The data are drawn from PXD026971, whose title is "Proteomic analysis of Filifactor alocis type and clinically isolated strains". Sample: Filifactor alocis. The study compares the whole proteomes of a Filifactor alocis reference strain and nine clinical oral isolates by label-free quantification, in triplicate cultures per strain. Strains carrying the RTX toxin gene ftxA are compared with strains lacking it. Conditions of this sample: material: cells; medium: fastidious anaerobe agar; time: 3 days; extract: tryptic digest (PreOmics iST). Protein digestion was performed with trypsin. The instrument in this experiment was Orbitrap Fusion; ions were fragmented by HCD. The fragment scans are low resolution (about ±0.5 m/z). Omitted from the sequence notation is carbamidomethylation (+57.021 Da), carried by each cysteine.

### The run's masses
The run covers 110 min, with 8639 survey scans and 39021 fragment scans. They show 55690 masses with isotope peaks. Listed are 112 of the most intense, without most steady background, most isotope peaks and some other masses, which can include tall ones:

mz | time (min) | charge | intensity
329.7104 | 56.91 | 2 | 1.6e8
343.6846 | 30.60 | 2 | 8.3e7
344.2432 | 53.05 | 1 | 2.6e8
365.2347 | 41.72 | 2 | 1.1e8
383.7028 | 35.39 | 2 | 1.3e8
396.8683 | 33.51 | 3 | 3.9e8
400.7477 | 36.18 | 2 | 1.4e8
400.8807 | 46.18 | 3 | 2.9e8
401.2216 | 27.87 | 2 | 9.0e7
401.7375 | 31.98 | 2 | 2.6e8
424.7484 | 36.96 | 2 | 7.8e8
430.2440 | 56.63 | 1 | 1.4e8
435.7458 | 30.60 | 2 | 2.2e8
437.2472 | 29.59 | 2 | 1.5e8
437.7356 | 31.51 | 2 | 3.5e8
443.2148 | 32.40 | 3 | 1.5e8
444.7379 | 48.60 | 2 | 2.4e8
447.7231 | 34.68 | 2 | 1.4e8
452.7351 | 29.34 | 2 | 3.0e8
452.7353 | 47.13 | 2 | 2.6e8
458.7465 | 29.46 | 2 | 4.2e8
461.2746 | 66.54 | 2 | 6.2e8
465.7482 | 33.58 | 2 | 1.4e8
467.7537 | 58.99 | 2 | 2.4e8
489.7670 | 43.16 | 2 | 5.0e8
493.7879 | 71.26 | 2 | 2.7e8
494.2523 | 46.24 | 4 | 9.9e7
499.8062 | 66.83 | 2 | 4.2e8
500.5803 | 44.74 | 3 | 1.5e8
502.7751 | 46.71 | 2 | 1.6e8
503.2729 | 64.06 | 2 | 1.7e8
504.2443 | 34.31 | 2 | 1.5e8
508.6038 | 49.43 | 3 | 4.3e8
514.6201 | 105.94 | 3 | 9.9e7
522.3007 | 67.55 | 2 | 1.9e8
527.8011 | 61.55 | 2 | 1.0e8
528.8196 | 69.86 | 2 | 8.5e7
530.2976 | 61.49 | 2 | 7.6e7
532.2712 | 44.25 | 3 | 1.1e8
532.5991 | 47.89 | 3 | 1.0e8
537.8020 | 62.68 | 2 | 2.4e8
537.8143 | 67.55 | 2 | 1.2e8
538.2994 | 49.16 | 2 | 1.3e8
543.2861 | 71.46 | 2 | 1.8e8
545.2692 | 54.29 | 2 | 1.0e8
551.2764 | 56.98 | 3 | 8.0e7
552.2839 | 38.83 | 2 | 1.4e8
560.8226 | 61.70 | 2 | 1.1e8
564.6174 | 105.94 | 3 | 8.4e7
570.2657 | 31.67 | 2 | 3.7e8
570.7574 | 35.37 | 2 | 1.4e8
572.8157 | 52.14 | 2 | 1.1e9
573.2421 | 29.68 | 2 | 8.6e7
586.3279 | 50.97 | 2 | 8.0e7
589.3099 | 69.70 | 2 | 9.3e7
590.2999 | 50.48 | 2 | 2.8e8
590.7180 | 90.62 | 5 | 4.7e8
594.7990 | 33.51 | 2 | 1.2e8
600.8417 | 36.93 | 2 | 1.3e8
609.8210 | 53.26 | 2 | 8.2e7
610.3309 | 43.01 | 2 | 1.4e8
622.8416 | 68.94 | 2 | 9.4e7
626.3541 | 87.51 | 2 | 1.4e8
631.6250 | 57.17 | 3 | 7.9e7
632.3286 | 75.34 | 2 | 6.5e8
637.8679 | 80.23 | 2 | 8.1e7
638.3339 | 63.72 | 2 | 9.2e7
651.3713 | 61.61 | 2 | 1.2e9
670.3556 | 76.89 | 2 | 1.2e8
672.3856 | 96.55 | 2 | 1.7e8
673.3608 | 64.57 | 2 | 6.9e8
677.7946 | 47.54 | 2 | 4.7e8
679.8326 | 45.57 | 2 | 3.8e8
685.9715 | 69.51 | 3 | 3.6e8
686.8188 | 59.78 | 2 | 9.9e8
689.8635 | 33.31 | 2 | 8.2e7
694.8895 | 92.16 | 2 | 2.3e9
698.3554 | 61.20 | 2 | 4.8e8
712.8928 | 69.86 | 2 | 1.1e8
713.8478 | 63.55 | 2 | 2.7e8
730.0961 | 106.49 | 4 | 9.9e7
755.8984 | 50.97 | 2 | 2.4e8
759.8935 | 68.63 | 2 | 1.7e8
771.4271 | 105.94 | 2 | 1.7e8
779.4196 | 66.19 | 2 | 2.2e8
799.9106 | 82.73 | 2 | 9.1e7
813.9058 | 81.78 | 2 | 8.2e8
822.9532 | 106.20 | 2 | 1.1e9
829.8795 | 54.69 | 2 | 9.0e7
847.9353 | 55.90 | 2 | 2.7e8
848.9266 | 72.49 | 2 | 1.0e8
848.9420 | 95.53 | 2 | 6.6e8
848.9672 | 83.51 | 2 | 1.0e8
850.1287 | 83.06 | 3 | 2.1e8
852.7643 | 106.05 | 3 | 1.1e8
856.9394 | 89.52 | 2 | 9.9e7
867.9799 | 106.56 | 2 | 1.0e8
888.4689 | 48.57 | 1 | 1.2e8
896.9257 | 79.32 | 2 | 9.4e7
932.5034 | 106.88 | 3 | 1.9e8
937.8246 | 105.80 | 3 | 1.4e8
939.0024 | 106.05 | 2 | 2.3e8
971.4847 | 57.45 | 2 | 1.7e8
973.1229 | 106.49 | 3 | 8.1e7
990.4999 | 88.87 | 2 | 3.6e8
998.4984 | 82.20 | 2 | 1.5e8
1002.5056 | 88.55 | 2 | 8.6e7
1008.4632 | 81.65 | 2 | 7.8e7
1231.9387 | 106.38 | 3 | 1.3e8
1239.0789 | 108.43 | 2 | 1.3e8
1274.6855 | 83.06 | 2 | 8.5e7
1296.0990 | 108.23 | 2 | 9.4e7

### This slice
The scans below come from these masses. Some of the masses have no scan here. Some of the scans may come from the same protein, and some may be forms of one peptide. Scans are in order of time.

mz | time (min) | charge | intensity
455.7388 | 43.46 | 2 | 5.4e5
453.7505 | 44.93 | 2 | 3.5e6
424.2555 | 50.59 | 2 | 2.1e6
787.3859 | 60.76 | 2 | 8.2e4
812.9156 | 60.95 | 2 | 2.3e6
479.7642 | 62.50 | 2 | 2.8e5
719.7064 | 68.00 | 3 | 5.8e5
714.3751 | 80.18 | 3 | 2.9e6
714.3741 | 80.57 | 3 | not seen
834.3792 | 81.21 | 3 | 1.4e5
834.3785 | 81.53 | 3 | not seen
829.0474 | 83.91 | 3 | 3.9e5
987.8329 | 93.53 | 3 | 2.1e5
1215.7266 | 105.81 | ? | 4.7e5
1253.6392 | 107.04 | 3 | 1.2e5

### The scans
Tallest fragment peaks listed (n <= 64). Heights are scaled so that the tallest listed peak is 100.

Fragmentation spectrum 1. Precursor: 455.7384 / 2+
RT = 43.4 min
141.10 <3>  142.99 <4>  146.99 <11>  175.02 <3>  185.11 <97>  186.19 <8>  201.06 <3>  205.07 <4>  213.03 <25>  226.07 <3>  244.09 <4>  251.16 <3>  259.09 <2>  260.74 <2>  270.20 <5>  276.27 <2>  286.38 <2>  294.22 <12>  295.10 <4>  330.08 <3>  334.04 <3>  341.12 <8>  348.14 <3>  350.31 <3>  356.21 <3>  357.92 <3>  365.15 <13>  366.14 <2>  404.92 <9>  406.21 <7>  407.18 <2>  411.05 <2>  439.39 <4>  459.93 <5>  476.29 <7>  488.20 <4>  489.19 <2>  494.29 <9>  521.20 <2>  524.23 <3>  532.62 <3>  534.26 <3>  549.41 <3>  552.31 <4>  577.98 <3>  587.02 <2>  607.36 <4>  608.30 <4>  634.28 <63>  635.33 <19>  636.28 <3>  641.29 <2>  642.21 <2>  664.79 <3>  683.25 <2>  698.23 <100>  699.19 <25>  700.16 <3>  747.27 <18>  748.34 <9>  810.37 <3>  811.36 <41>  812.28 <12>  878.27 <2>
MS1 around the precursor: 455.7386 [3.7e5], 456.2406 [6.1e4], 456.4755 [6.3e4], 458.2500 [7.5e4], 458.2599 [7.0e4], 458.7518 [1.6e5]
Ranked matches:
  VLGM(ox)EAFK, probability 0.98
Source protein: Translation elongation factor G (HMPREF0389_01086, D6GQW0)
Assignments:
141.10 <3>(?)  142.99 <4>(?)  146.99 <11>(y1)  175.02 <3>(?)  185.11 <97>(a2)  186.19 <8>(?)  201.06 <3>(?)  205.07 <4>(?)  213.03 <25>(b2)  226.07 <3>(?)  244.09 <4>(?)  251.16 <3>(?)  259.09 <2>(?)  260.74 <2>(?)  270.20 <5>(b3)  276.27 <2>(?)  286.38 <2>(?)  294.22 <12>(y2)  295.10 <4>(?)  330.08 <3>(?)  334.04 <3>(?)  341.12 <8>(?)  348.14 <3>(y3-NH3)  350.31 <3>(?)  356.21 <3>(?)  357.92 <3>(?)  365.15 <13>(y3)  366.14 <2>(y3 isotope)  404.92 <9>(?)  406.21 <7>(?)  407.18 <2>(?)  411.05 <2>(?)  439.39 <4>(?)  459.93 <5>(?)  476.29 <7>(y4-H2O)  488.20 <4>(?)  489.19 <2>(?)  494.29 <9>(y4)  521.20 <2>(?)  524.23 <3>(?)  532.62 <3>(?)  534.26 <3>(?)  549.41 <3>(?)  552.31 <4>(?)  577.98 <3>(?)  587.02 <2>(?)  607.36 <4>(?)  608.30 <4>(?)  634.28 <63>(?)  635.33 <19>(?)  636.28 <3>(?)  641.29 <2>(y5)  642.21 <2>(?)  664.79 <3>(?)  683.25 <2>(?)  698.23 <100>(y6)  699.19 <25>(y6 isotope)  700.16 <3>(?)  747.27 <18>(?)  748.34 <9>(?)  810.37 <3>(?)  811.36 <41>(y7)  812.28 <12>(y7 isotope)  878.27 <2>(?)

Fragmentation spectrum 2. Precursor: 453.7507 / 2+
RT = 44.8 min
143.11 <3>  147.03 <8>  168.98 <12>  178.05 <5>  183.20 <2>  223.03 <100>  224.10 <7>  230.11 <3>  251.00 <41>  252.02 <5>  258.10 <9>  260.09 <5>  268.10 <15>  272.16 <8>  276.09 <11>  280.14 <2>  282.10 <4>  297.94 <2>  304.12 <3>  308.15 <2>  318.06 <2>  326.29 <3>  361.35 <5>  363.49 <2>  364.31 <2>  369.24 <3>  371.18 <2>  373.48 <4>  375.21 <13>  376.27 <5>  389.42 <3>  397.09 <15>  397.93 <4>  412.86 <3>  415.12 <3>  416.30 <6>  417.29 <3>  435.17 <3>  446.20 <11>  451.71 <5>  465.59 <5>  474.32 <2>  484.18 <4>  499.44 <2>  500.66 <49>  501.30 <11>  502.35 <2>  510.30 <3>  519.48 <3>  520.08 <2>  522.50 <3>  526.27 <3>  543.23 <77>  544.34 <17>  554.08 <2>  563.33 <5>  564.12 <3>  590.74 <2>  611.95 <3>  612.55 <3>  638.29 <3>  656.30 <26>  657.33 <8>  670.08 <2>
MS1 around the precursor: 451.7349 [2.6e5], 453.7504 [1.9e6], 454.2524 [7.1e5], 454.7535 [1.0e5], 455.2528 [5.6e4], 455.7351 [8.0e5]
Ranked matches:
  SYIPAVEK, probability 0.99
Source protein: Translation elongation factor G (HMPREF0389_01086, D6GQW0)
Assignments:
143.11 <3>(?)  147.03 <8>(y1)  168.98 <12>(?)  178.05 <5>(?)  183.20 <2>(?)  223.03 <100>(a2)  224.10 <7>(?)  230.11 <3>(?)  251.00 <41>(b2)  252.02 <5>(?)  258.10 <9>(y2-H2O)  260.09 <5>(?)  268.10 <15>(?)  272.16 <8>(y5^2)  276.09 <11>(y2)  280.14 <2>(?)  282.10 <4>(?)  297.94 <2>(?)  304.12 <3>(?)  308.15 <2>(?)  318.06 <2>(?)  326.29 <3>(?)  361.35 <5>(?)  363.49 <2>(?)  364.31 <2>(?)  369.24 <3>(?)  371.18 <2>(?)  373.48 <4>(?)  375.21 <13>(y3)  376.27 <5>(?)  389.42 <3>(?)  397.09 <15>(?)  397.93 <4>(?)  412.86 <3>(?)  415.12 <3>(?)  416.30 <6>(?)  417.29 <3>(?)  435.17 <3>(?)  446.20 <11>(y4)  451.71 <5>(?)  465.59 <5>(?)  474.32 <2>(?)  484.18 <4>(?)  499.44 <2>(?)  500.66 <49>(?)  501.30 <11>(?)  502.35 <2>(?)  510.30 <3>(?)  519.48 <3>(?)  520.08 <2>(?)  522.50 <3>(?)  526.27 <3>(?)  543.23 <77>(y5)  544.34 <17>(y5 isotope)  554.08 <2>(?)  563.33 <5>(?)  564.12 <3>(?)  590.74 <2>(?)  611.95 <3>(?)  612.55 <3>(?)  638.29 <3>(y6-H2O)  656.30 <26>(y6)  657.33 <8>(y6 isotope)  670.08 <2>(?)

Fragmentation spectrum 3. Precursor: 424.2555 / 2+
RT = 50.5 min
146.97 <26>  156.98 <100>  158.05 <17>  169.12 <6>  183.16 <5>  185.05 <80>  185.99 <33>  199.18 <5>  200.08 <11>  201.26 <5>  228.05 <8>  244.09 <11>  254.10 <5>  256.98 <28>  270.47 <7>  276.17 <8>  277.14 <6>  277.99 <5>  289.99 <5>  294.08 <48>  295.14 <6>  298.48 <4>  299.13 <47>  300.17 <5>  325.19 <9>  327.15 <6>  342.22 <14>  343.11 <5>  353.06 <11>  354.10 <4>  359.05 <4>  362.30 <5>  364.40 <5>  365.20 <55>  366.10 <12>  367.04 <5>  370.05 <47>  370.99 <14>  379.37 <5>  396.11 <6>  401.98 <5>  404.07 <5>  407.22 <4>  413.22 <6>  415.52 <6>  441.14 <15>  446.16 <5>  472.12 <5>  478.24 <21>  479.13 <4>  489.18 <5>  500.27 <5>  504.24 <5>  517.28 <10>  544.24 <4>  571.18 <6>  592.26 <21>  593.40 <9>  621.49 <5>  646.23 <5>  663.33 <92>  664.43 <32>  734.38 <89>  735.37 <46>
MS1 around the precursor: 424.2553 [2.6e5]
Ranked matches:
  LAANIAFK, probability 0.99
Source protein: Translation elongation factor G (HMPREF0389_01086, D6GQW0)
Assignments:
146.97 <26>(y1)  156.98 <100>(a2)  158.05 <17>(?)  169.12 <6>(?)  183.16 <5>(?)  185.05 <80>(b2)  185.99 <33>(?)  199.18 <5>(?)  200.08 <11>(?)  201.26 <5>(?)  228.05 <8>(a3)  244.09 <11>(?)  254.10 <5>(?)  256.98 <28>(?)  270.47 <7>(?)  276.17 <8>(y2-H2O)  277.14 <6>(?)  277.99 <5>(?)  289.99 <5>(?)  294.08 <48>(y2)  295.14 <6>(?)  298.48 <4>(?)  299.13 <47>(?)  300.17 <5>(?)  325.19 <9>(?)  327.15 <6>(?)  342.22 <14>(?)  343.11 <5>(?)  353.06 <11>(b4-NH3)  354.10 <4>(?)  359.05 <4>(?)  362.30 <5>(?)  364.40 <5>(?)  365.20 <55>(y3)  366.10 <12>(y3 isotope)  367.04 <5>(?)  370.05 <47>(b4)  370.99 <14>(b4 isotope)  379.37 <5>(?)  396.11 <6>(?)  401.98 <5>(?)  404.07 <5>(?)  407.22 <4>(?)  413.22 <6>(?)  415.52 <6>(?)  441.14 <15>(?)  446.16 <5>(?)  472.12 <5>(?)  478.24 <21>(y4)  479.13 <4>(y4 isotope)  489.18 <5>(?)  500.27 <5>(?)  504.24 <5>(?)  517.28 <10>(?)  544.24 <4>(?)  571.18 <6>(?)  592.26 <21>(y5)  593.40 <9>(y5 isotope)  621.49 <5>(?)  646.23 <5>(?)  663.33 <92>(y6)  664.43 <32>(y6 isotope)  734.38 <89>(y7)  735.37 <46>(y7 isotope)

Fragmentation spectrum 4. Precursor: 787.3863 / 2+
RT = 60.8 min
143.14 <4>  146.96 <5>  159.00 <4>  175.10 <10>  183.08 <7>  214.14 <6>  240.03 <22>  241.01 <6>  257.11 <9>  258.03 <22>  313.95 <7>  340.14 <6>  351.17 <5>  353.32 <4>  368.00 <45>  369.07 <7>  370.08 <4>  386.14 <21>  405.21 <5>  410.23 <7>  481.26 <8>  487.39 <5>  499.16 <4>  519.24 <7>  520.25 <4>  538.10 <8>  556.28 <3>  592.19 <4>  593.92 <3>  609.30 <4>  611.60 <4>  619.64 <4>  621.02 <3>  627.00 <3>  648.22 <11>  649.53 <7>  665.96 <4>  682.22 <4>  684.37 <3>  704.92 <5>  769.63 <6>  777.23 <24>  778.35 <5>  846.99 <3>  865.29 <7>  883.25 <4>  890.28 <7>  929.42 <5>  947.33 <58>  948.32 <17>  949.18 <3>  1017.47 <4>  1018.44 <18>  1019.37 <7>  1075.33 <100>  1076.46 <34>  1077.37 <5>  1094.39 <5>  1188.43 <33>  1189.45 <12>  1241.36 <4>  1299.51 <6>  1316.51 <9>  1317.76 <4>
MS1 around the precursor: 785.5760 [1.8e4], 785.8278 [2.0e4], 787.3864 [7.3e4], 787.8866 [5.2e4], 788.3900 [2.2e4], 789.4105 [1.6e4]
Ranked matches:
  EQQLGAGIEENMVR, probability 0.99
Source protein: O-acetylhomoserine aminocarboxypropyltransferase/cysteine synthase (HMPREF0389_00871, D6GQ96)
Assignments:
143.14 <4>(?)  146.96 <5>(?)  159.00 <4>(?)  175.10 <10>(y1)  183.08 <7>(?)  214.14 <6>(?)  240.03 <22>(b2-H2O)  241.01 <6>(?)  257.11 <9>(y2-NH3)  258.03 <22>(b2)  313.95 <7>(?)  340.14 <6>(?)  351.17 <5>(?)  353.32 <4>(?)  368.00 <45>(b3-H2O)  369.07 <7>(?)  370.08 <4>(?)  386.14 <21>(b3)  405.21 <5>(y3)  410.23 <7>(?)  481.26 <8>(b4-H2O)  487.39 <5>(?)  499.16 <4>(b4)  519.24 <7>(y4)  520.25 <4>(?)  538.10 <8>(b5-H2O or y10^2)  556.28 <3>(b5)  592.19 <4>(?)  593.92 <3>(?)  609.30 <4>(b6-H2O)  611.60 <4>(?)  619.64 <4>(?)  621.02 <3>(?)  627.00 <3>(?)  648.22 <11>(y5)  649.53 <7>(?)  665.96 <4>(?)  682.22 <4>(?)  684.37 <3>(b7)  704.92 <5>(?)  769.63 <6>(?)  777.23 <24>(y6)  778.35 <5>(?)  846.99 <3>(?)  865.29 <7>(?)  883.25 <4>(?)  890.28 <7>(y7)  929.42 <5>(y8-H2O)  947.33 <58>(y8)  948.32 <17>(y8 isotope)  949.18 <3>(?)  1017.47 <4>(?)  1018.44 <18>(y9)  1019.37 <7>(y9 isotope)  1075.33 <100>(y10)  1076.46 <34>(y10 isotope)  1077.37 <5>(?)  1094.39 <5>(?)  1188.43 <33>(y11)  1189.45 <12>(y11 isotope)  1241.36 <4>(?)  1299.51 <6>(y12-NH3)  1316.51 <9>(y12)  1317.76 <4>(?)

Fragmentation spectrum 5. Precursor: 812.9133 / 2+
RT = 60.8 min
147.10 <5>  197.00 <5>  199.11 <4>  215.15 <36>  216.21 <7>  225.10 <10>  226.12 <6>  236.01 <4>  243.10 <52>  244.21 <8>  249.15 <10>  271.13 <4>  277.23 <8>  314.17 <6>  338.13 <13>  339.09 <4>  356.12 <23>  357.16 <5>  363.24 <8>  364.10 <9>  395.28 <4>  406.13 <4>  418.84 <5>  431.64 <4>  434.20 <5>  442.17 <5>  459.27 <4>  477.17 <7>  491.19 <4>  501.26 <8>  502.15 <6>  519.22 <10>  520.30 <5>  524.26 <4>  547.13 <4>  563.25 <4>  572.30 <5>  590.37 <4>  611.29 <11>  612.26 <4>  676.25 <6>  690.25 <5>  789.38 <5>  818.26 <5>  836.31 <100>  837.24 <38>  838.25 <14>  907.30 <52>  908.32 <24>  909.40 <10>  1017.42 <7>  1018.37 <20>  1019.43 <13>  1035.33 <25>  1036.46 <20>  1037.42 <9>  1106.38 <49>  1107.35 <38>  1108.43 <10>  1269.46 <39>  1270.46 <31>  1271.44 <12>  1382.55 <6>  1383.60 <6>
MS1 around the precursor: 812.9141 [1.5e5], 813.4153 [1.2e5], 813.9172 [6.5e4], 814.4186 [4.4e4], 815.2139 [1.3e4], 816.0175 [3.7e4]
Ranked matches:
  EIIYAQAPQSETFK, probability 0.99
Source protein: Translation elongation factor G (HMPREF0389_01086, D6GQW0)
Assignments:
147.10 <5>(y1)  197.00 <5>(?)  199.11 <4>(?)  215.15 <36>(a2)  216.21 <7>(?)  225.10 <10>(b2-H2O)  226.12 <6>(?)  236.01 <4>(?)  243.10 <52>(b2)  244.21 <8>(?)  249.15 <10>(?)  271.13 <4>(?)  277.23 <8>(?)  314.17 <6>(?)  338.13 <13>(b3-H2O)  339.09 <4>(?)  356.12 <23>(b3)  357.16 <5>(b3 isotope)  363.24 <8>(?)  364.10 <9>(?)  395.28 <4>(y3)  406.13 <4>(?)  418.84 <5>(y7^2)  431.64 <4>(?)  434.20 <5>(?)  442.17 <5>(?)  459.27 <4>(?)  477.17 <7>(?)  491.19 <4>(a4)  501.26 <8>(b4-H2O)  502.15 <6>(?)  519.22 <10>(b4)  520.30 <5>(?)  524.26 <4>(y4)  547.13 <4>(?)  563.25 <4>(?)  572.30 <5>(b5-H2O)  590.37 <4>(b5)  611.29 <11>(y5)  612.26 <4>(y5 isotope)  676.25 <6>(?)  690.25 <5>(a6)  789.38 <5>(b7)  818.26 <5>(y7-H2O)  836.31 <100>(y7)  837.24 <38>(y7 isotope)  838.25 <14>(?)  907.30 <52>(y8)  908.32 <24>(y8 isotope)  909.40 <10>(?)  1017.42 <7>(y9-H2O)  1018.37 <20>(y9-NH3)  1019.43 <13>(y9-NH3 isotope)  1035.33 <25>(y9)  1036.46 <20>(y9 isotope)  1037.42 <9>(?)  1106.38 <49>(y10)  1107.35 <38>(y10 isotope)  1108.43 <10>(?)  1269.46 <39>(y11)  1270.46 <31>(y11 isotope)  1271.44 <12>(?)  1382.55 <6>(y12)  1383.60 <6>(y12 isotope)

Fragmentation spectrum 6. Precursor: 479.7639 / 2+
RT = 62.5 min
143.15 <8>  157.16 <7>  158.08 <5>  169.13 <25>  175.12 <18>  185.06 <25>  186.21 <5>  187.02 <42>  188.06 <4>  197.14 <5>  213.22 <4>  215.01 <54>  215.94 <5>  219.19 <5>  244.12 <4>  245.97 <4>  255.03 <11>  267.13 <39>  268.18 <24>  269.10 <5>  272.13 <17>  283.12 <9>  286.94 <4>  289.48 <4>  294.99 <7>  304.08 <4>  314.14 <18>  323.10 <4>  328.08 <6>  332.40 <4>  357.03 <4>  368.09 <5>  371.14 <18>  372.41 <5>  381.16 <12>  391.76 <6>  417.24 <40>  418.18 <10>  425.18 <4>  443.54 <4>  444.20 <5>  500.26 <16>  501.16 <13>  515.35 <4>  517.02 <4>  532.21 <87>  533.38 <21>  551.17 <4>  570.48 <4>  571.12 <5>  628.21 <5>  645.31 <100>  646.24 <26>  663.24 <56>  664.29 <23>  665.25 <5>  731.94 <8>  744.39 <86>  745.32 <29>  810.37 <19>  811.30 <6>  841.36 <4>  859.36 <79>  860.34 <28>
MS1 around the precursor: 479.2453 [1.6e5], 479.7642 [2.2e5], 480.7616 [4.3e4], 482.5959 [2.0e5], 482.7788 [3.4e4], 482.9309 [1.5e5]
Ranked matches:
  VDVLDIER, probability 0.99
Source protein: O-acetylhomoserine aminocarboxypropyltransferase/cysteine synthase (HMPREF0389_00871, D6GQ96)
Assignments:
143.15 <8>(?)  157.16 <7>(y1-H2O)  158.08 <5>(?)  169.13 <25>(?)  175.12 <18>(y1)  185.06 <25>(?)  186.21 <5>(?)  187.02 <42>(a2)  188.06 <4>(?)  197.14 <5>(b2-H2O)  213.22 <4>(?)  215.01 <54>(b2)  215.94 <5>(?)  219.19 <5>(?)  244.12 <4>(?)  245.97 <4>(?)  255.03 <11>(?)  267.13 <39>(y4^2)  268.18 <24>(?)  269.10 <5>(?)  272.13 <17>(?)  283.12 <9>(?)  286.94 <4>(?)  289.48 <4>(?)  294.99 <7>(?)  304.08 <4>(y2)  314.14 <18>(b3)  323.10 <4>(y5^2)  328.08 <6>(?)  332.40 <4>(?)  357.03 <4>(?)  368.09 <5>(?)  371.14 <18>(?)  372.41 <5>(?)  381.16 <12>(?)  391.76 <6>(?)  417.24 <40>(y3)  418.18 <10>(y3 isotope)  425.18 <4>(?)  443.54 <4>(?)  444.20 <5>(?)  500.26 <16>(?)  501.16 <13>(?)  515.35 <4>(?)  517.02 <4>(?)  532.21 <87>(y4)  533.38 <21>(y4 isotope)  551.17 <4>(?)  570.48 <4>(?)  571.12 <5>(?)  628.21 <5>(y5-NH3)  645.31 <100>(y5)  646.24 <26>(y5 isotope)  663.24 <56>(?)  664.29 <23>(?)  665.25 <5>(?)  731.94 <8>(?)  744.39 <86>(y6)  745.32 <29>(y6 isotope)  810.37 <19>(?)  811.30 <6>(?)  841.36 <4>(y7-H2O)  859.36 <79>(y7)  860.34 <28>(y7 isotope)

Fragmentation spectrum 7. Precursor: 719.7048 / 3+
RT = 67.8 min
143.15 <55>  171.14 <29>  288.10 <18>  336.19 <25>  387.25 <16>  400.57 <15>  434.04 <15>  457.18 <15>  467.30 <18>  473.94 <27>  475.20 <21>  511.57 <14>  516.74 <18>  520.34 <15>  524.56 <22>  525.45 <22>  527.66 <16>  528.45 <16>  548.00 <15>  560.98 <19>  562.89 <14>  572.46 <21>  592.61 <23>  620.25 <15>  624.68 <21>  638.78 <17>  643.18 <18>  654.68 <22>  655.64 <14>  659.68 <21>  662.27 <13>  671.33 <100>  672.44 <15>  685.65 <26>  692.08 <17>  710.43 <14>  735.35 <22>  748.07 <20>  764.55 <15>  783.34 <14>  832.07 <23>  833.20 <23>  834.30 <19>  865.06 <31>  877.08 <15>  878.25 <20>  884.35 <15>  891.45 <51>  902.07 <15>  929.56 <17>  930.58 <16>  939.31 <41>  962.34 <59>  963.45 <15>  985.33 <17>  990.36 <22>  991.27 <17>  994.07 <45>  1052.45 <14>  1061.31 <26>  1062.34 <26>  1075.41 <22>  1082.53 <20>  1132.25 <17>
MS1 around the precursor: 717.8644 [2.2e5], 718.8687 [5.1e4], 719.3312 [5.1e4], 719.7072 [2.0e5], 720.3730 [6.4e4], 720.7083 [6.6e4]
Ranked matches:
  GLEEAM(ox)QHGILAGYPVTNIK, probability 0.99
Source protein: Translation elongation factor G (HMPREF0389_01086, D6GQW0)
Assignments:
143.15 <55>(a2)  171.14 <29>(b2)  288.10 <18>(?)  336.19 <25>(y6^2)  387.25 <16>(?)  400.57 <15>(?)  434.04 <15>(?)  457.18 <15>(y4-H2O or b8^2)  467.30 <18>(?)  473.94 <27>(?)  475.20 <21>(y4)  511.57 <14>(?)  516.74 <18>(?)  520.34 <15>(?)  524.56 <22>(?)  525.45 <22>(?)  527.66 <16>(?)  528.45 <16>(?)  548.00 <15>(?)  560.98 <19>(?)  562.89 <14>(?)  572.46 <21>(?)  592.61 <23>(?)  620.25 <15>(y17^3)  624.68 <21>(?)  638.78 <17>(?)  643.18 <18>(?)  654.68 <22>(?)  655.64 <14>(?)  659.68 <21>(?)  662.27 <13>(b13^2)  671.33 <100>(y6)  672.44 <15>(y6 isotope)  685.65 <26>(?)  692.08 <17>(y13^2)  710.43 <14>(?)  735.35 <22>(?)  748.07 <20>(?)  764.55 <15>(?)  783.34 <14>(?)  832.07 <23>(?)  833.20 <23>(?)  834.30 <19>(?)  865.06 <31>(y16^2)  877.08 <15>(?)  878.25 <20>(?)  884.35 <15>(?)  891.45 <51>(y8)  902.07 <15>(?)  929.56 <17>(y17^2)  930.58 <16>(?)  939.31 <41>(?)  962.34 <59>(y9)  963.45 <15>(y9 isotope)  985.33 <17>(?)  990.36 <22>(?)  991.27 <17>(?)  994.07 <45>(y18^2)  1052.45 <14>(?)  1061.31 <26>(?)  1062.34 <26>(?)  1075.41 <22>(y10)  1082.53 <20>(b10)  1132.25 <17>(?)

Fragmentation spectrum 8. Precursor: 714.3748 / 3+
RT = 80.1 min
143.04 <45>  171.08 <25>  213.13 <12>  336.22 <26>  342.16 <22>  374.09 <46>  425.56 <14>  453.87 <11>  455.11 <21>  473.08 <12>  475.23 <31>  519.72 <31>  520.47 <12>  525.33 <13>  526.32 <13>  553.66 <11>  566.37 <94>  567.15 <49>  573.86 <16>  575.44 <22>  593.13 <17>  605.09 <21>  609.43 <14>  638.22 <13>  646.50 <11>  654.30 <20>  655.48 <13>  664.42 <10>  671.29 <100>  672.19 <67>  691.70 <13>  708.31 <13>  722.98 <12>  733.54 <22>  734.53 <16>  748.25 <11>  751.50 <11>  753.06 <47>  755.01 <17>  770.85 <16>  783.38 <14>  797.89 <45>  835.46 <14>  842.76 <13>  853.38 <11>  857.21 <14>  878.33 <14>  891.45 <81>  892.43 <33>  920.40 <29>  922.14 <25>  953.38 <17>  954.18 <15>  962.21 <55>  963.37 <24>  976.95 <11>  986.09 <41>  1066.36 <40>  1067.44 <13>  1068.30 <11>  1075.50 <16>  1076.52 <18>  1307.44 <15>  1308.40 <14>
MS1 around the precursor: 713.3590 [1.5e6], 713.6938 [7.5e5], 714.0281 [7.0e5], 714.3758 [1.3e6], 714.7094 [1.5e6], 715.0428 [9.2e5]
Compared with scan 7, the neutral mass is about 15.99 Da lighter. The peaks in common include scan 7's b2, y4, y6, y6^2, y8, y10 and y13^2. Moved by the same mass, divided by the ion's charge: that scan's b10 to 1066.36, y16^2 to 857.21, y18^2 to 986.09.
Ranked matches:
  GLEEAMQHGILAGYPVTNIK, probability 0.99
Source protein: Translation elongation factor G (HMPREF0389_01086, D6GQW0)
Assignments:
143.04 <45>(a2)  171.08 <25>(b2)  213.13 <12>(?)  336.22 <26>(y6^2)  342.16 <22>(?)  374.09 <46>(y3)  425.56 <14>(?)  453.87 <11>(?)  455.11 <21>(?)  473.08 <12>(?)  475.23 <31>(y4)  519.72 <31>(?)  520.47 <12>(?)  525.33 <13>(?)  526.32 <13>(?)  553.66 <11>(?)  566.37 <94>(?)  567.15 <49>(?)  573.86 <16>(?)  575.44 <22>(?)  593.13 <17>(?)  605.09 <21>(?)  609.43 <14>(?)  638.22 <13>(?)  646.50 <11>(?)  654.30 <20>(b13^2 or y6-NH3)  655.48 <13>(?)  664.42 <10>(?)  671.29 <100>(y6)  672.19 <67>(?)  691.70 <13>(y13^2)  708.31 <13>(prec-H2O^3)  722.98 <12>(?)  733.54 <22>(?)  734.53 <16>(?)  748.25 <11>(?)  751.50 <11>(?)  753.06 <47>(?)  755.01 <17>(?)  770.85 <16>(?)  783.38 <14>(?)  797.89 <45>(?)  835.46 <14>(?)  842.76 <13>(?)  853.38 <11>(?)  857.21 <14>(y16^2)  878.33 <14>(b8-H2O)  891.45 <81>(y8)  892.43 <33>(y8 isotope)  920.40 <29>(?)  922.14 <25>(?)  953.38 <17>(b9)  954.18 <15>(?)  962.21 <55>(?)  963.37 <24>(?)  976.95 <11>(y18-H2O^2)  986.09 <41>(y18^2)  1066.36 <40>(b10)  1067.44 <13>(b10 isotope)  1068.30 <11>(?)  1075.50 <16>(y10)  1076.52 <18>(?)  1307.44 <15>(b13)  1308.40 <14>(b13 isotope)

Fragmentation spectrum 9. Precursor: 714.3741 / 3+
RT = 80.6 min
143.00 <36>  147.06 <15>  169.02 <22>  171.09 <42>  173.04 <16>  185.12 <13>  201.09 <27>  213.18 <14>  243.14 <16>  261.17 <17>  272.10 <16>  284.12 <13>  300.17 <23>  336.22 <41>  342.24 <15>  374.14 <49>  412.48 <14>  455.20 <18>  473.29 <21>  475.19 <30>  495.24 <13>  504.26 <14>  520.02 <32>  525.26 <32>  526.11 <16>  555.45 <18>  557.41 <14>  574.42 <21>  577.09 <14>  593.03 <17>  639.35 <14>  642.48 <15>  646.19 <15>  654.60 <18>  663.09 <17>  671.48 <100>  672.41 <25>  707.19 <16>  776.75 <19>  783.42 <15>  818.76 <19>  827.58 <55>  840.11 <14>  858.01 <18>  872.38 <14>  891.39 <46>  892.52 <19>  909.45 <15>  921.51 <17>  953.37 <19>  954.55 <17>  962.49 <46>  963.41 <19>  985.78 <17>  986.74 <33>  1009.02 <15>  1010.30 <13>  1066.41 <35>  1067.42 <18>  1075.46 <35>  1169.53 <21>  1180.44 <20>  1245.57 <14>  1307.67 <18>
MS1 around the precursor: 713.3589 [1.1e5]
Same precursor as scan 8 and at about the same time. Shared peaks include that scan's b10, b13, y3, y4, y6, y6^2, y8 and y10.
Ranked matches:
  GLEEAMQHGILAGYPVTNIK, probability 0.99
Source protein: Translation elongation factor G (HMPREF0389_01086, D6GQW0)
Assignments:
143.00 <36>(a2)  147.06 <15>(y1)  169.02 <22>(?)  171.09 <42>(b2)  173.04 <16>(?)  185.12 <13>(?)  201.09 <27>(?)  213.18 <14>(?)  243.14 <16>(y2-NH3)  261.17 <17>(?)  272.10 <16>(a3)  284.12 <13>(?)  300.17 <23>(b3)  336.22 <41>(y6^2)  342.24 <15>(?)  374.14 <49>(y3)  412.48 <14>(?)  455.20 <18>(?)  473.29 <21>(?)  475.19 <30>(y4)  495.24 <13>(?)  504.26 <14>(?)  520.02 <32>(?)  525.26 <32>(?)  526.11 <16>(?)  555.45 <18>(?)  557.41 <14>(?)  574.42 <21>(y5)  577.09 <14>(?)  593.03 <17>(?)  639.35 <14>(?)  642.48 <15>(?)  646.19 <15>(?)  654.60 <18>(b13^2)  663.09 <17>(?)  671.48 <100>(y6)  672.41 <25>(y6 isotope)  707.19 <16>(?)  776.75 <19>(?)  783.42 <15>(?)  818.76 <19>(?)  827.58 <55>(?)  840.11 <14>(?)  858.01 <18>(?)  872.38 <14>(?)  891.39 <46>(y8)  892.52 <19>(y8 isotope)  909.45 <15>(?)  921.51 <17>(y17^2)  953.37 <19>(b9)  954.55 <17>(?)  962.49 <46>(y9)  963.41 <19>(y9 isotope)  985.78 <17>(?)  986.74 <33>(?)  1009.02 <15>(?)  1010.30 <13>(?)  1066.41 <35>(b10)  1067.42 <18>(b10 isotope)  1075.46 <35>(y10)  1169.53 <21>(?)  1180.44 <20>(?)  1245.57 <14>(y12)  1307.67 <18>(b13)

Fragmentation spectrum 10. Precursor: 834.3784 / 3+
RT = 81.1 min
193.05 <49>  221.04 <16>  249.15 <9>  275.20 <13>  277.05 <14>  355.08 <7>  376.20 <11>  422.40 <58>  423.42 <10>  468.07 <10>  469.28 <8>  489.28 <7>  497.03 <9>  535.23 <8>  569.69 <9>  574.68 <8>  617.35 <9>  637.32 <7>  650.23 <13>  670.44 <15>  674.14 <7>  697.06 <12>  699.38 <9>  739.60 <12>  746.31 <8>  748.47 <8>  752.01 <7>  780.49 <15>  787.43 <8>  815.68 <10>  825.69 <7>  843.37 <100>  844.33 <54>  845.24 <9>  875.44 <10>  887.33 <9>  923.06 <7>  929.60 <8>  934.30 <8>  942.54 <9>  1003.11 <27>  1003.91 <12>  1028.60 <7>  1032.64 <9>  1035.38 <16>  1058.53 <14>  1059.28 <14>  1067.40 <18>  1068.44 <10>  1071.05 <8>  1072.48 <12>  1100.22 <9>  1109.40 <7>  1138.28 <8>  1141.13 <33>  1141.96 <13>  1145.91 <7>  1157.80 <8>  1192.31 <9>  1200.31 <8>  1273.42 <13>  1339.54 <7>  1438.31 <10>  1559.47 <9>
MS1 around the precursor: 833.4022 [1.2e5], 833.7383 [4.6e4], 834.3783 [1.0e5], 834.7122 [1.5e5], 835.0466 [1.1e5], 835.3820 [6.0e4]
Ranked matches:
  GYFEM(ox)ELDHYEEVPEQLTQK, probability 0.99
Source protein: Translation elongation factor G (HMPREF0389_01086, D6GQW0)
Assignments:
193.05 <49>(a2)  221.04 <16>(b2)  249.15 <9>(?)  275.20 <13>(y2)  277.05 <14>(?)  355.08 <7>(?)  376.20 <11>(y3)  422.40 <58>(y7^2)  423.42 <10>(?)  468.07 <10>(?)  469.28 <8>(?)  489.28 <7>(y4)  497.03 <9>(b4)  535.23 <8>(?)  569.69 <9>(b9^2)  574.68 <8>(?)  617.35 <9>(y5)  637.32 <7>(?)  650.23 <13>(?)  670.44 <15>(?)  674.14 <7>(?)  697.06 <12>(?)  699.38 <9>(?)  739.60 <12>(?)  746.31 <8>(y6)  748.47 <8>(?)  752.01 <7>(?)  780.49 <15>(b12^2)  787.43 <8>(?)  815.68 <10>(y19^3)  825.69 <7>(?)  843.37 <100>(y7)  844.33 <54>(y7 isotope)  845.24 <9>(?)  875.44 <10>(?)  887.33 <9>(?)  923.06 <7>(?)  929.60 <8>(y15^2)  934.30 <8>(?)  942.54 <9>(y8)  1003.11 <27>(y16^2)  1003.91 <12>(?)  1028.60 <7>(?)  1032.64 <9>(?)  1035.38 <16>(?)  1058.53 <14>(y17-H2O^2)  1059.28 <14>(?)  1067.40 <18>(y17^2)  1068.44 <10>(?)  1071.05 <8>(?)  1072.48 <12>(?)  1100.22 <9>(?)  1109.40 <7>(?)  1138.28 <8>(b9)  1141.13 <33>(y18^2)  1141.96 <13>(?)  1145.91 <7>(?)  1157.80 <8>(?)  1192.31 <9>(?)  1200.31 <8>(?)  1273.42 <13>(?)  1339.54 <7>(?)  1438.31 <10>(?)  1559.47 <9>(b12)

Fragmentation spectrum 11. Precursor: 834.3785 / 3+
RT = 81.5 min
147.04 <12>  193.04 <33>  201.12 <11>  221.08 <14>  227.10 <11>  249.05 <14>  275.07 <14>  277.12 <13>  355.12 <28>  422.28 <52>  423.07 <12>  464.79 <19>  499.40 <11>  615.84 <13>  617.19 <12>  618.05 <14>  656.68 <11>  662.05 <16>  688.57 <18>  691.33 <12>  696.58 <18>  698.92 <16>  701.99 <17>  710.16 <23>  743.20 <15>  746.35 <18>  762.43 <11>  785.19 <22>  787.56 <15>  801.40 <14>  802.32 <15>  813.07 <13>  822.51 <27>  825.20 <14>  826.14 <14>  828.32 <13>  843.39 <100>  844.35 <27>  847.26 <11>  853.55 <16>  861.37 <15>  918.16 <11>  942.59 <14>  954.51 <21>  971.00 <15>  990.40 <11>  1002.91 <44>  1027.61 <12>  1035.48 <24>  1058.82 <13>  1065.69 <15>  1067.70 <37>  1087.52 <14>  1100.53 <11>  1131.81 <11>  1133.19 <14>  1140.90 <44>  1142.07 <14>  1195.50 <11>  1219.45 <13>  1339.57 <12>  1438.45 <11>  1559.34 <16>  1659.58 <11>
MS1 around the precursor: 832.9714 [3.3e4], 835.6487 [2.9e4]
Same precursor as scan 10 and at about the same time. The peaks in common include scan 10's y5, y6, y7, y7^2, y8, y16^2, y17^2 and y18^2.
Ranked matches:
  GYFEM(ox)ELDHYEEVPEQLTQK, probability 0.90
Source protein: Translation elongation factor G (HMPREF0389_01086, D6GQW0)
Assignments:
147.04 <12>(y1)  193.04 <33>(a2)  201.12 <11>(?)  221.08 <14>(b2)  227.10 <11>(?)  249.05 <14>(?)  275.07 <14>(y2)  277.12 <13>(?)  355.12 <28>(?)  422.28 <52>(y7^2)  423.07 <12>(?)  464.79 <19>(?)  499.40 <11>(?)  615.84 <13>(?)  617.19 <12>(y5)  618.05 <14>(?)  656.68 <11>(?)  662.05 <16>(?)  688.57 <18>(?)  691.33 <12>(?)  696.58 <18>(?)  698.92 <16>(?)  701.99 <17>(?)  710.16 <23>(?)  743.20 <15>(?)  746.35 <18>(y6)  762.43 <11>(?)  785.19 <22>(?)  787.56 <15>(?)  801.40 <14>(?)  802.32 <15>(?)  813.07 <13>(?)  822.51 <27>(?)  825.20 <14>(?)  826.14 <14>(?)  828.32 <13>(?)  843.39 <100>(y7)  844.35 <27>(y7 isotope)  847.26 <11>(?)  853.55 <16>(?)  861.37 <15>(?)  918.16 <11>(?)  942.59 <14>(y8)  954.51 <21>(?)  971.00 <15>(?)  990.40 <11>(?)  1002.91 <44>(y16^2)  1027.61 <12>(?)  1035.48 <24>(?)  1058.82 <13>(?)  1065.69 <15>(?)  1067.70 <37>(y17^2)  1087.52 <14>(?)  1100.53 <11>(?)  1131.81 <11>(?)  1133.19 <14>(?)  1140.90 <44>(y18^2)  1142.07 <14>(?)  1195.50 <11>(?)  1219.45 <13>(?)  1339.57 <12>(?)  1438.45 <11>(?)  1559.34 <16>(?)  1659.58 <11>(?)

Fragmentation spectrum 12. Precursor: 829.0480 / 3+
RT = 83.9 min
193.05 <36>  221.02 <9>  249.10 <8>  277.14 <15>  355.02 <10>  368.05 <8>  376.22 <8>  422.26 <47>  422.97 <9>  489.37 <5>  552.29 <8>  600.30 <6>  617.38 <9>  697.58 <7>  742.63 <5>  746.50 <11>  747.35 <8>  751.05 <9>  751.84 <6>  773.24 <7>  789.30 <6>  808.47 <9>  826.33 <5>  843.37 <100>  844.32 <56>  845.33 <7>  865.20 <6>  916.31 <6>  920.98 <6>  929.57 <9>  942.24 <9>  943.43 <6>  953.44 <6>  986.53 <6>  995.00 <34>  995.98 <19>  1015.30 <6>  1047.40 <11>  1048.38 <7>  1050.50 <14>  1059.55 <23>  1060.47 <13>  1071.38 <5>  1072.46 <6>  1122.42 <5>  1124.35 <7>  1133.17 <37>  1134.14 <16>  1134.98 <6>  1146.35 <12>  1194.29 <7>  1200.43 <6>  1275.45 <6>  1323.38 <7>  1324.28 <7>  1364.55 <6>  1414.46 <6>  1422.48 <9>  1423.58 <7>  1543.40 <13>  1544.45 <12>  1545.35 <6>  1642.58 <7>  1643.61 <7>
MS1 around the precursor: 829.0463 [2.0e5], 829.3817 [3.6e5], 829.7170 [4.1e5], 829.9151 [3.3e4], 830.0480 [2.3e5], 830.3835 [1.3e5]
Relative to scan 10, the neutral mass is about 15.99 Da lighter. The peaks in common include that scan's y3, y4, y5, y6, y7, y7^2, y8 and y15^2. Moved by the same mass, divided by the ion's charge: scan 10's b9 to 1122.42, b12 to 1543.40, y16^2 to 995.00, y17^2 to 1059.55, y18^2 to 1133.17.
Ranked matches:
  GYFEMELDHYEEVPEQLTQK, probability 0.99
Source protein: Translation elongation factor G (HMPREF0389_01086, D6GQW0)
Assignments:
193.05 <36>(a2)  221.02 <9>(b2)  249.10 <8>(?)  277.14 <15>(?)  355.02 <10>(?)  368.05 <8>(b3)  376.22 <8>(y3)  422.26 <47>(y7^2)  422.97 <9>(?)  489.37 <5>(y4)  552.29 <8>(?)  600.30 <6>(?)  617.38 <9>(y5)  697.58 <7>(?)  742.63 <5>(?)  746.50 <11>(y6)  747.35 <8>(?)  751.05 <9>(y12^2)  751.84 <6>(?)  773.24 <7>(?)  789.30 <6>(?)  808.47 <9>(y13^2)  826.33 <5>(y7-NH3)  843.37 <100>(y7)  844.32 <56>(y7 isotope)  845.33 <7>(?)  865.20 <6>(y14^2)  916.31 <6>(?)  920.98 <6>(?)  929.57 <9>(y15^2)  942.24 <9>(y8)  943.43 <6>(y8 isotope)  953.44 <6>(?)  986.53 <6>(?)  995.00 <34>(y16^2)  995.98 <19>(?)  1015.30 <6>(?)  1047.40 <11>(?)  1048.38 <7>(?)  1050.50 <14>(y17-H2O^2)  1059.55 <23>(y17^2)  1060.47 <13>(?)  1071.38 <5>(y9)  1072.46 <6>(?)  1122.42 <5>(b9)  1124.35 <7>(?)  1133.17 <37>(y18^2)  1134.14 <16>(?)  1134.98 <6>(?)  1146.35 <12>(?)  1194.29 <7>(?)  1200.43 <6>(y10)  1275.45 <6>(?)  1323.38 <7>(?)  1324.28 <7>(?)  1364.55 <6>(?)  1414.46 <6>(b11)  1422.48 <9>(?)  1423.58 <7>(?)  1543.40 <13>(b12)  1544.45 <12>(b12 isotope)  1545.35 <6>(?)  1642.58 <7>(b13)  1643.61 <7>(b13 isotope)

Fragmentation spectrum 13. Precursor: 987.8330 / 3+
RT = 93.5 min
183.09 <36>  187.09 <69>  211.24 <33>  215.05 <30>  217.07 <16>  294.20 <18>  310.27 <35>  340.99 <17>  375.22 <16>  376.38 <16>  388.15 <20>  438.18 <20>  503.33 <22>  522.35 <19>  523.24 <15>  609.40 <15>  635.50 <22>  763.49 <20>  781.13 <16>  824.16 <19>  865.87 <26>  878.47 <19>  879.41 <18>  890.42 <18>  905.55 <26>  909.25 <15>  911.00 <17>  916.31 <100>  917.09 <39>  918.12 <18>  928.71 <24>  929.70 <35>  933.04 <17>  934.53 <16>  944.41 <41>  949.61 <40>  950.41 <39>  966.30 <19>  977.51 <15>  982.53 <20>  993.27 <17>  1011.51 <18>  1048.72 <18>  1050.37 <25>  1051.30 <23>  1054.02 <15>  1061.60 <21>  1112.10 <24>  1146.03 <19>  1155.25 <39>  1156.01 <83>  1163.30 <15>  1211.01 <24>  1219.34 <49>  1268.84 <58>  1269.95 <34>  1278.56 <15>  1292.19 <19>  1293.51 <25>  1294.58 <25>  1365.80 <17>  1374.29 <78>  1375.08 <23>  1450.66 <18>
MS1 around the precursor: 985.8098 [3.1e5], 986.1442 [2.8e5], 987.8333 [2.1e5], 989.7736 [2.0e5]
Ranked matches:
  ITPLVQSTTYQYDSADEVADLFDLKK with an M+1 precursor, probability 0.90
  ITPLVQSTTYQ(deam)YDSADEVADLFDLKK, probability 0.05
The extra dalton could be deamidation or an isotope peak.
Source protein: O-acetylhomoserine aminocarboxypropyltransferase/cysteine synthase (HMPREF0389_00871, D6GQ96)
Assignments, taking the likeliest candidate:
183.09 <36>(?)  187.09 <69>(a2)  211.24 <33>(?)  215.05 <30>(b2)  217.07 <16>(?)  294.20 <18>(b3-H2O)  310.27 <35>(?)  340.99 <17>(?)  375.22 <16>(?)  376.38 <16>(?)  388.15 <20>(y3)  438.18 <20>(?)  503.33 <22>(y4)  522.35 <19>(?)  523.24 <15>(?)  609.40 <15>(?)  635.50 <22>(?)  763.49 <20>(y6)  781.13 <16>(?)  824.16 <19>(?)  865.87 <26>(?)  878.47 <19>(y7)  879.41 <18>(?)  890.42 <18>(?)  905.55 <26>(?)  909.25 <15>(?)  911.00 <17>(?)  916.31 <100>(y24^3)  917.09 <39>(?)  918.12 <18>(?)  928.71 <24>(?)  929.70 <35>(?)  933.04 <17>(?)  934.53 <16>(?)  944.41 <41>(?)  949.61 <40>(y8)  950.41 <39>(?)  966.30 <19>(?)  977.51 <15>(?)  982.53 <20>(?)  993.27 <17>(?)  1011.51 <18>(?)  1048.72 <18>(y9)  1050.37 <25>(?)  1051.30 <23>(?)  1054.02 <15>(?)  1061.60 <21>(?)  1112.10 <24>(?)  1146.03 <19>(?)  1155.25 <39>(y20^2)  1156.01 <83>(b21^2)  1163.30 <15>(?)  1211.01 <24>(?)  1219.34 <49>(y21^2)  1268.84 <58>(y22^2)  1269.95 <34>(?)  1278.56 <15>(?)  1292.19 <19>(?)  1293.51 <25>(?)  1294.58 <25>(?)  1365.80 <17>(?)  1374.29 <78>(?)  1375.08 <23>(?)  1450.66 <18>(y13)

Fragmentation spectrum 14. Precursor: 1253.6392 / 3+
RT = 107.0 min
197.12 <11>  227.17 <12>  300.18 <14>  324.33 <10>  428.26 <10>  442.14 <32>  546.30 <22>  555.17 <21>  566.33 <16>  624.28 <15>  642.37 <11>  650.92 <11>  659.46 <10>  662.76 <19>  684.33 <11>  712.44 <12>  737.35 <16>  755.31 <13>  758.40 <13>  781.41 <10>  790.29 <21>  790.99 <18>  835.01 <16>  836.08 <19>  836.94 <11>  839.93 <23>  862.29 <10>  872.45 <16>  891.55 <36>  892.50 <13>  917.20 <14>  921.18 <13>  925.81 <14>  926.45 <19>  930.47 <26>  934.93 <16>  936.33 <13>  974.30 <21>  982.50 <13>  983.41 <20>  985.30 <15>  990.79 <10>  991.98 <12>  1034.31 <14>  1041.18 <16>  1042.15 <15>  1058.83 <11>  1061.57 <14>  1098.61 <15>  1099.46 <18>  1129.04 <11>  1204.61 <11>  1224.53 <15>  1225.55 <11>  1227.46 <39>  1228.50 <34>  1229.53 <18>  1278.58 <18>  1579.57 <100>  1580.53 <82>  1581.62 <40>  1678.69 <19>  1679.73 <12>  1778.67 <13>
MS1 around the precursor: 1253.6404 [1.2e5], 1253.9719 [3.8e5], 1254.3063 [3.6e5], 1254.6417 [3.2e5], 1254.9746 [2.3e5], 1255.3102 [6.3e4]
Ranked matches:
  GM(ox)EEAKPILLEPVMNLSIVVPEEYMGDVIGDINK, probability 0.99
Source protein: Translation elongation factor G (HMPREF0389_01086, D6GQW0)
Assignments:
197.12 <11>(?)  227.17 <12>(?)  300.18 <14>(?)  324.33 <10>(?)  428.26 <10>(?)  442.14 <32>(?)  546.30 <22>(y5)  555.17 <21>(?)  566.33 <16>(?)  624.28 <15>(?)  642.37 <11>(y6-NH3)  650.92 <11>(?)  659.46 <10>(y6)  662.76 <19>(b12^2)  684.33 <11>(?)  712.44 <12>(b13^2)  737.35 <16>(?)  755.31 <13>(?)  758.40 <13>(y7)  781.41 <10>(?)  790.29 <21>(y14^2)  790.99 <18>(?)  835.01 <16>(b15^2)  836.08 <19>(?)  836.94 <11>(?)  839.93 <23>(y15^2)  862.29 <10>(?)  872.45 <16>(b8)  891.55 <36>(b16^2)  892.50 <13>(?)  917.20 <14>(?)  921.18 <13>(?)  925.81 <14>(?)  926.45 <19>(?)  930.47 <26>(y9)  934.93 <16>(b17^2)  936.33 <13>(?)  974.30 <21>(?)  982.50 <13>(b18-H2O^2)  983.41 <20>(?)  985.30 <15>(b9)  990.79 <10>(?)  991.98 <12>(b18^2)  1034.31 <14>(?)  1041.18 <16>(b19^2)  1042.15 <15>(?)  1058.83 <11>(?)  1061.57 <14>(y10)  1098.61 <15>(b10)  1099.46 <18>(?)  1129.04 <11>(?)  1204.61 <11>(?)  1224.53 <15>(y11)  1225.55 <11>(y11 isotope)  1227.46 <39>(b11)  1228.50 <34>(b11 isotope)  1229.53 <18>(?)  1278.58 <18>(?)  1579.57 <100>(y14)  1580.53 <82>(y14 isotope)  1581.62 <40>(?)  1678.69 <19>(y15)  1679.73 <12>(y15 isotope)  1778.67 <13>(?)

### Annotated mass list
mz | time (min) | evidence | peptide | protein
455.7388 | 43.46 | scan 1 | VLGM(ox)EAFK | Translation elongation factor G (D6GQW0)
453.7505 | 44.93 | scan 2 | SYIPAVEK | Translation elongation factor G (D6GQW0)
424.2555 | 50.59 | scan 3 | LAANIAFK | Translation elongation factor G (D6GQW0)
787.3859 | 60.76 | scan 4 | EQQLGAGIEENMVR | O-acetylhomoserine aminocarboxypropyltransferase/cysteine synthase (D6GQ96)
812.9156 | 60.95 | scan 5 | EIIYAQAPQSETFK | Translation elongation factor G (D6GQW0)
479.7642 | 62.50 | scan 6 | VDVLDIER | O-acetylhomoserine aminocarboxypropyltransferase/cysteine synthase (D6GQ96)
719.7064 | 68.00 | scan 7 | GLEEAM(ox)QHGILAGYPVTNIK | Translation elongation factor G (D6GQW0)
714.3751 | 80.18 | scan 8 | GLEEAMQHGILAGYPVTNIK | Translation elongation factor G (D6GQW0)
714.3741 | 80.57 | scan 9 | GLEEAMQHGILAGYPVTNIK | Translation elongation factor G (D6GQW0)
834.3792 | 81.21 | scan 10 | GYFEM(ox)ELDHYEEVPEQLTQK | Translation elongation factor G (D6GQW0)
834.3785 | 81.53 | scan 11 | GYFEM(ox)ELDHYEEVPEQLTQK | Translation elongation factor G (D6GQW0)
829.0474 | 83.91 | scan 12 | GYFEMELDHYEEVPEQLTQK | Translation elongation factor G (D6GQW0)
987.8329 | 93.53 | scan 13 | ITPLVQSTTYQYDSADEVADLFDLKK with an M+1 precursor | O-acetylhomoserine aminocarboxypropyltransferase/cysteine synthase (D6GQ96)
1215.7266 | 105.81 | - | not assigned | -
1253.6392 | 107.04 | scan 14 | GM(ox)EEAKPILLEPVMNLSIVVPEEYMGDVIGDINK | Translation elongation factor G (D6GQW0)

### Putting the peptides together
- Scans 1, 2, 3, 5, 7, 8, 9, 10, 11, 12 and 14: 7 peptides of Translation elongation factor G (HMPREF0389_01086, D6GQW0). These scans cover residues 502-529, 549-556, 558-591, 596-603, 607-620 and 633-652 of its 661 residues.
- Scans 4, 6 and 13: 3 peptides of O-acetylhomoserine aminocarboxypropyltransferase/cysteine synthase (HMPREF0389_00871, D6GQ96). These scans cover residues 27-52, 163-170 and 392-405 of its 427 residues.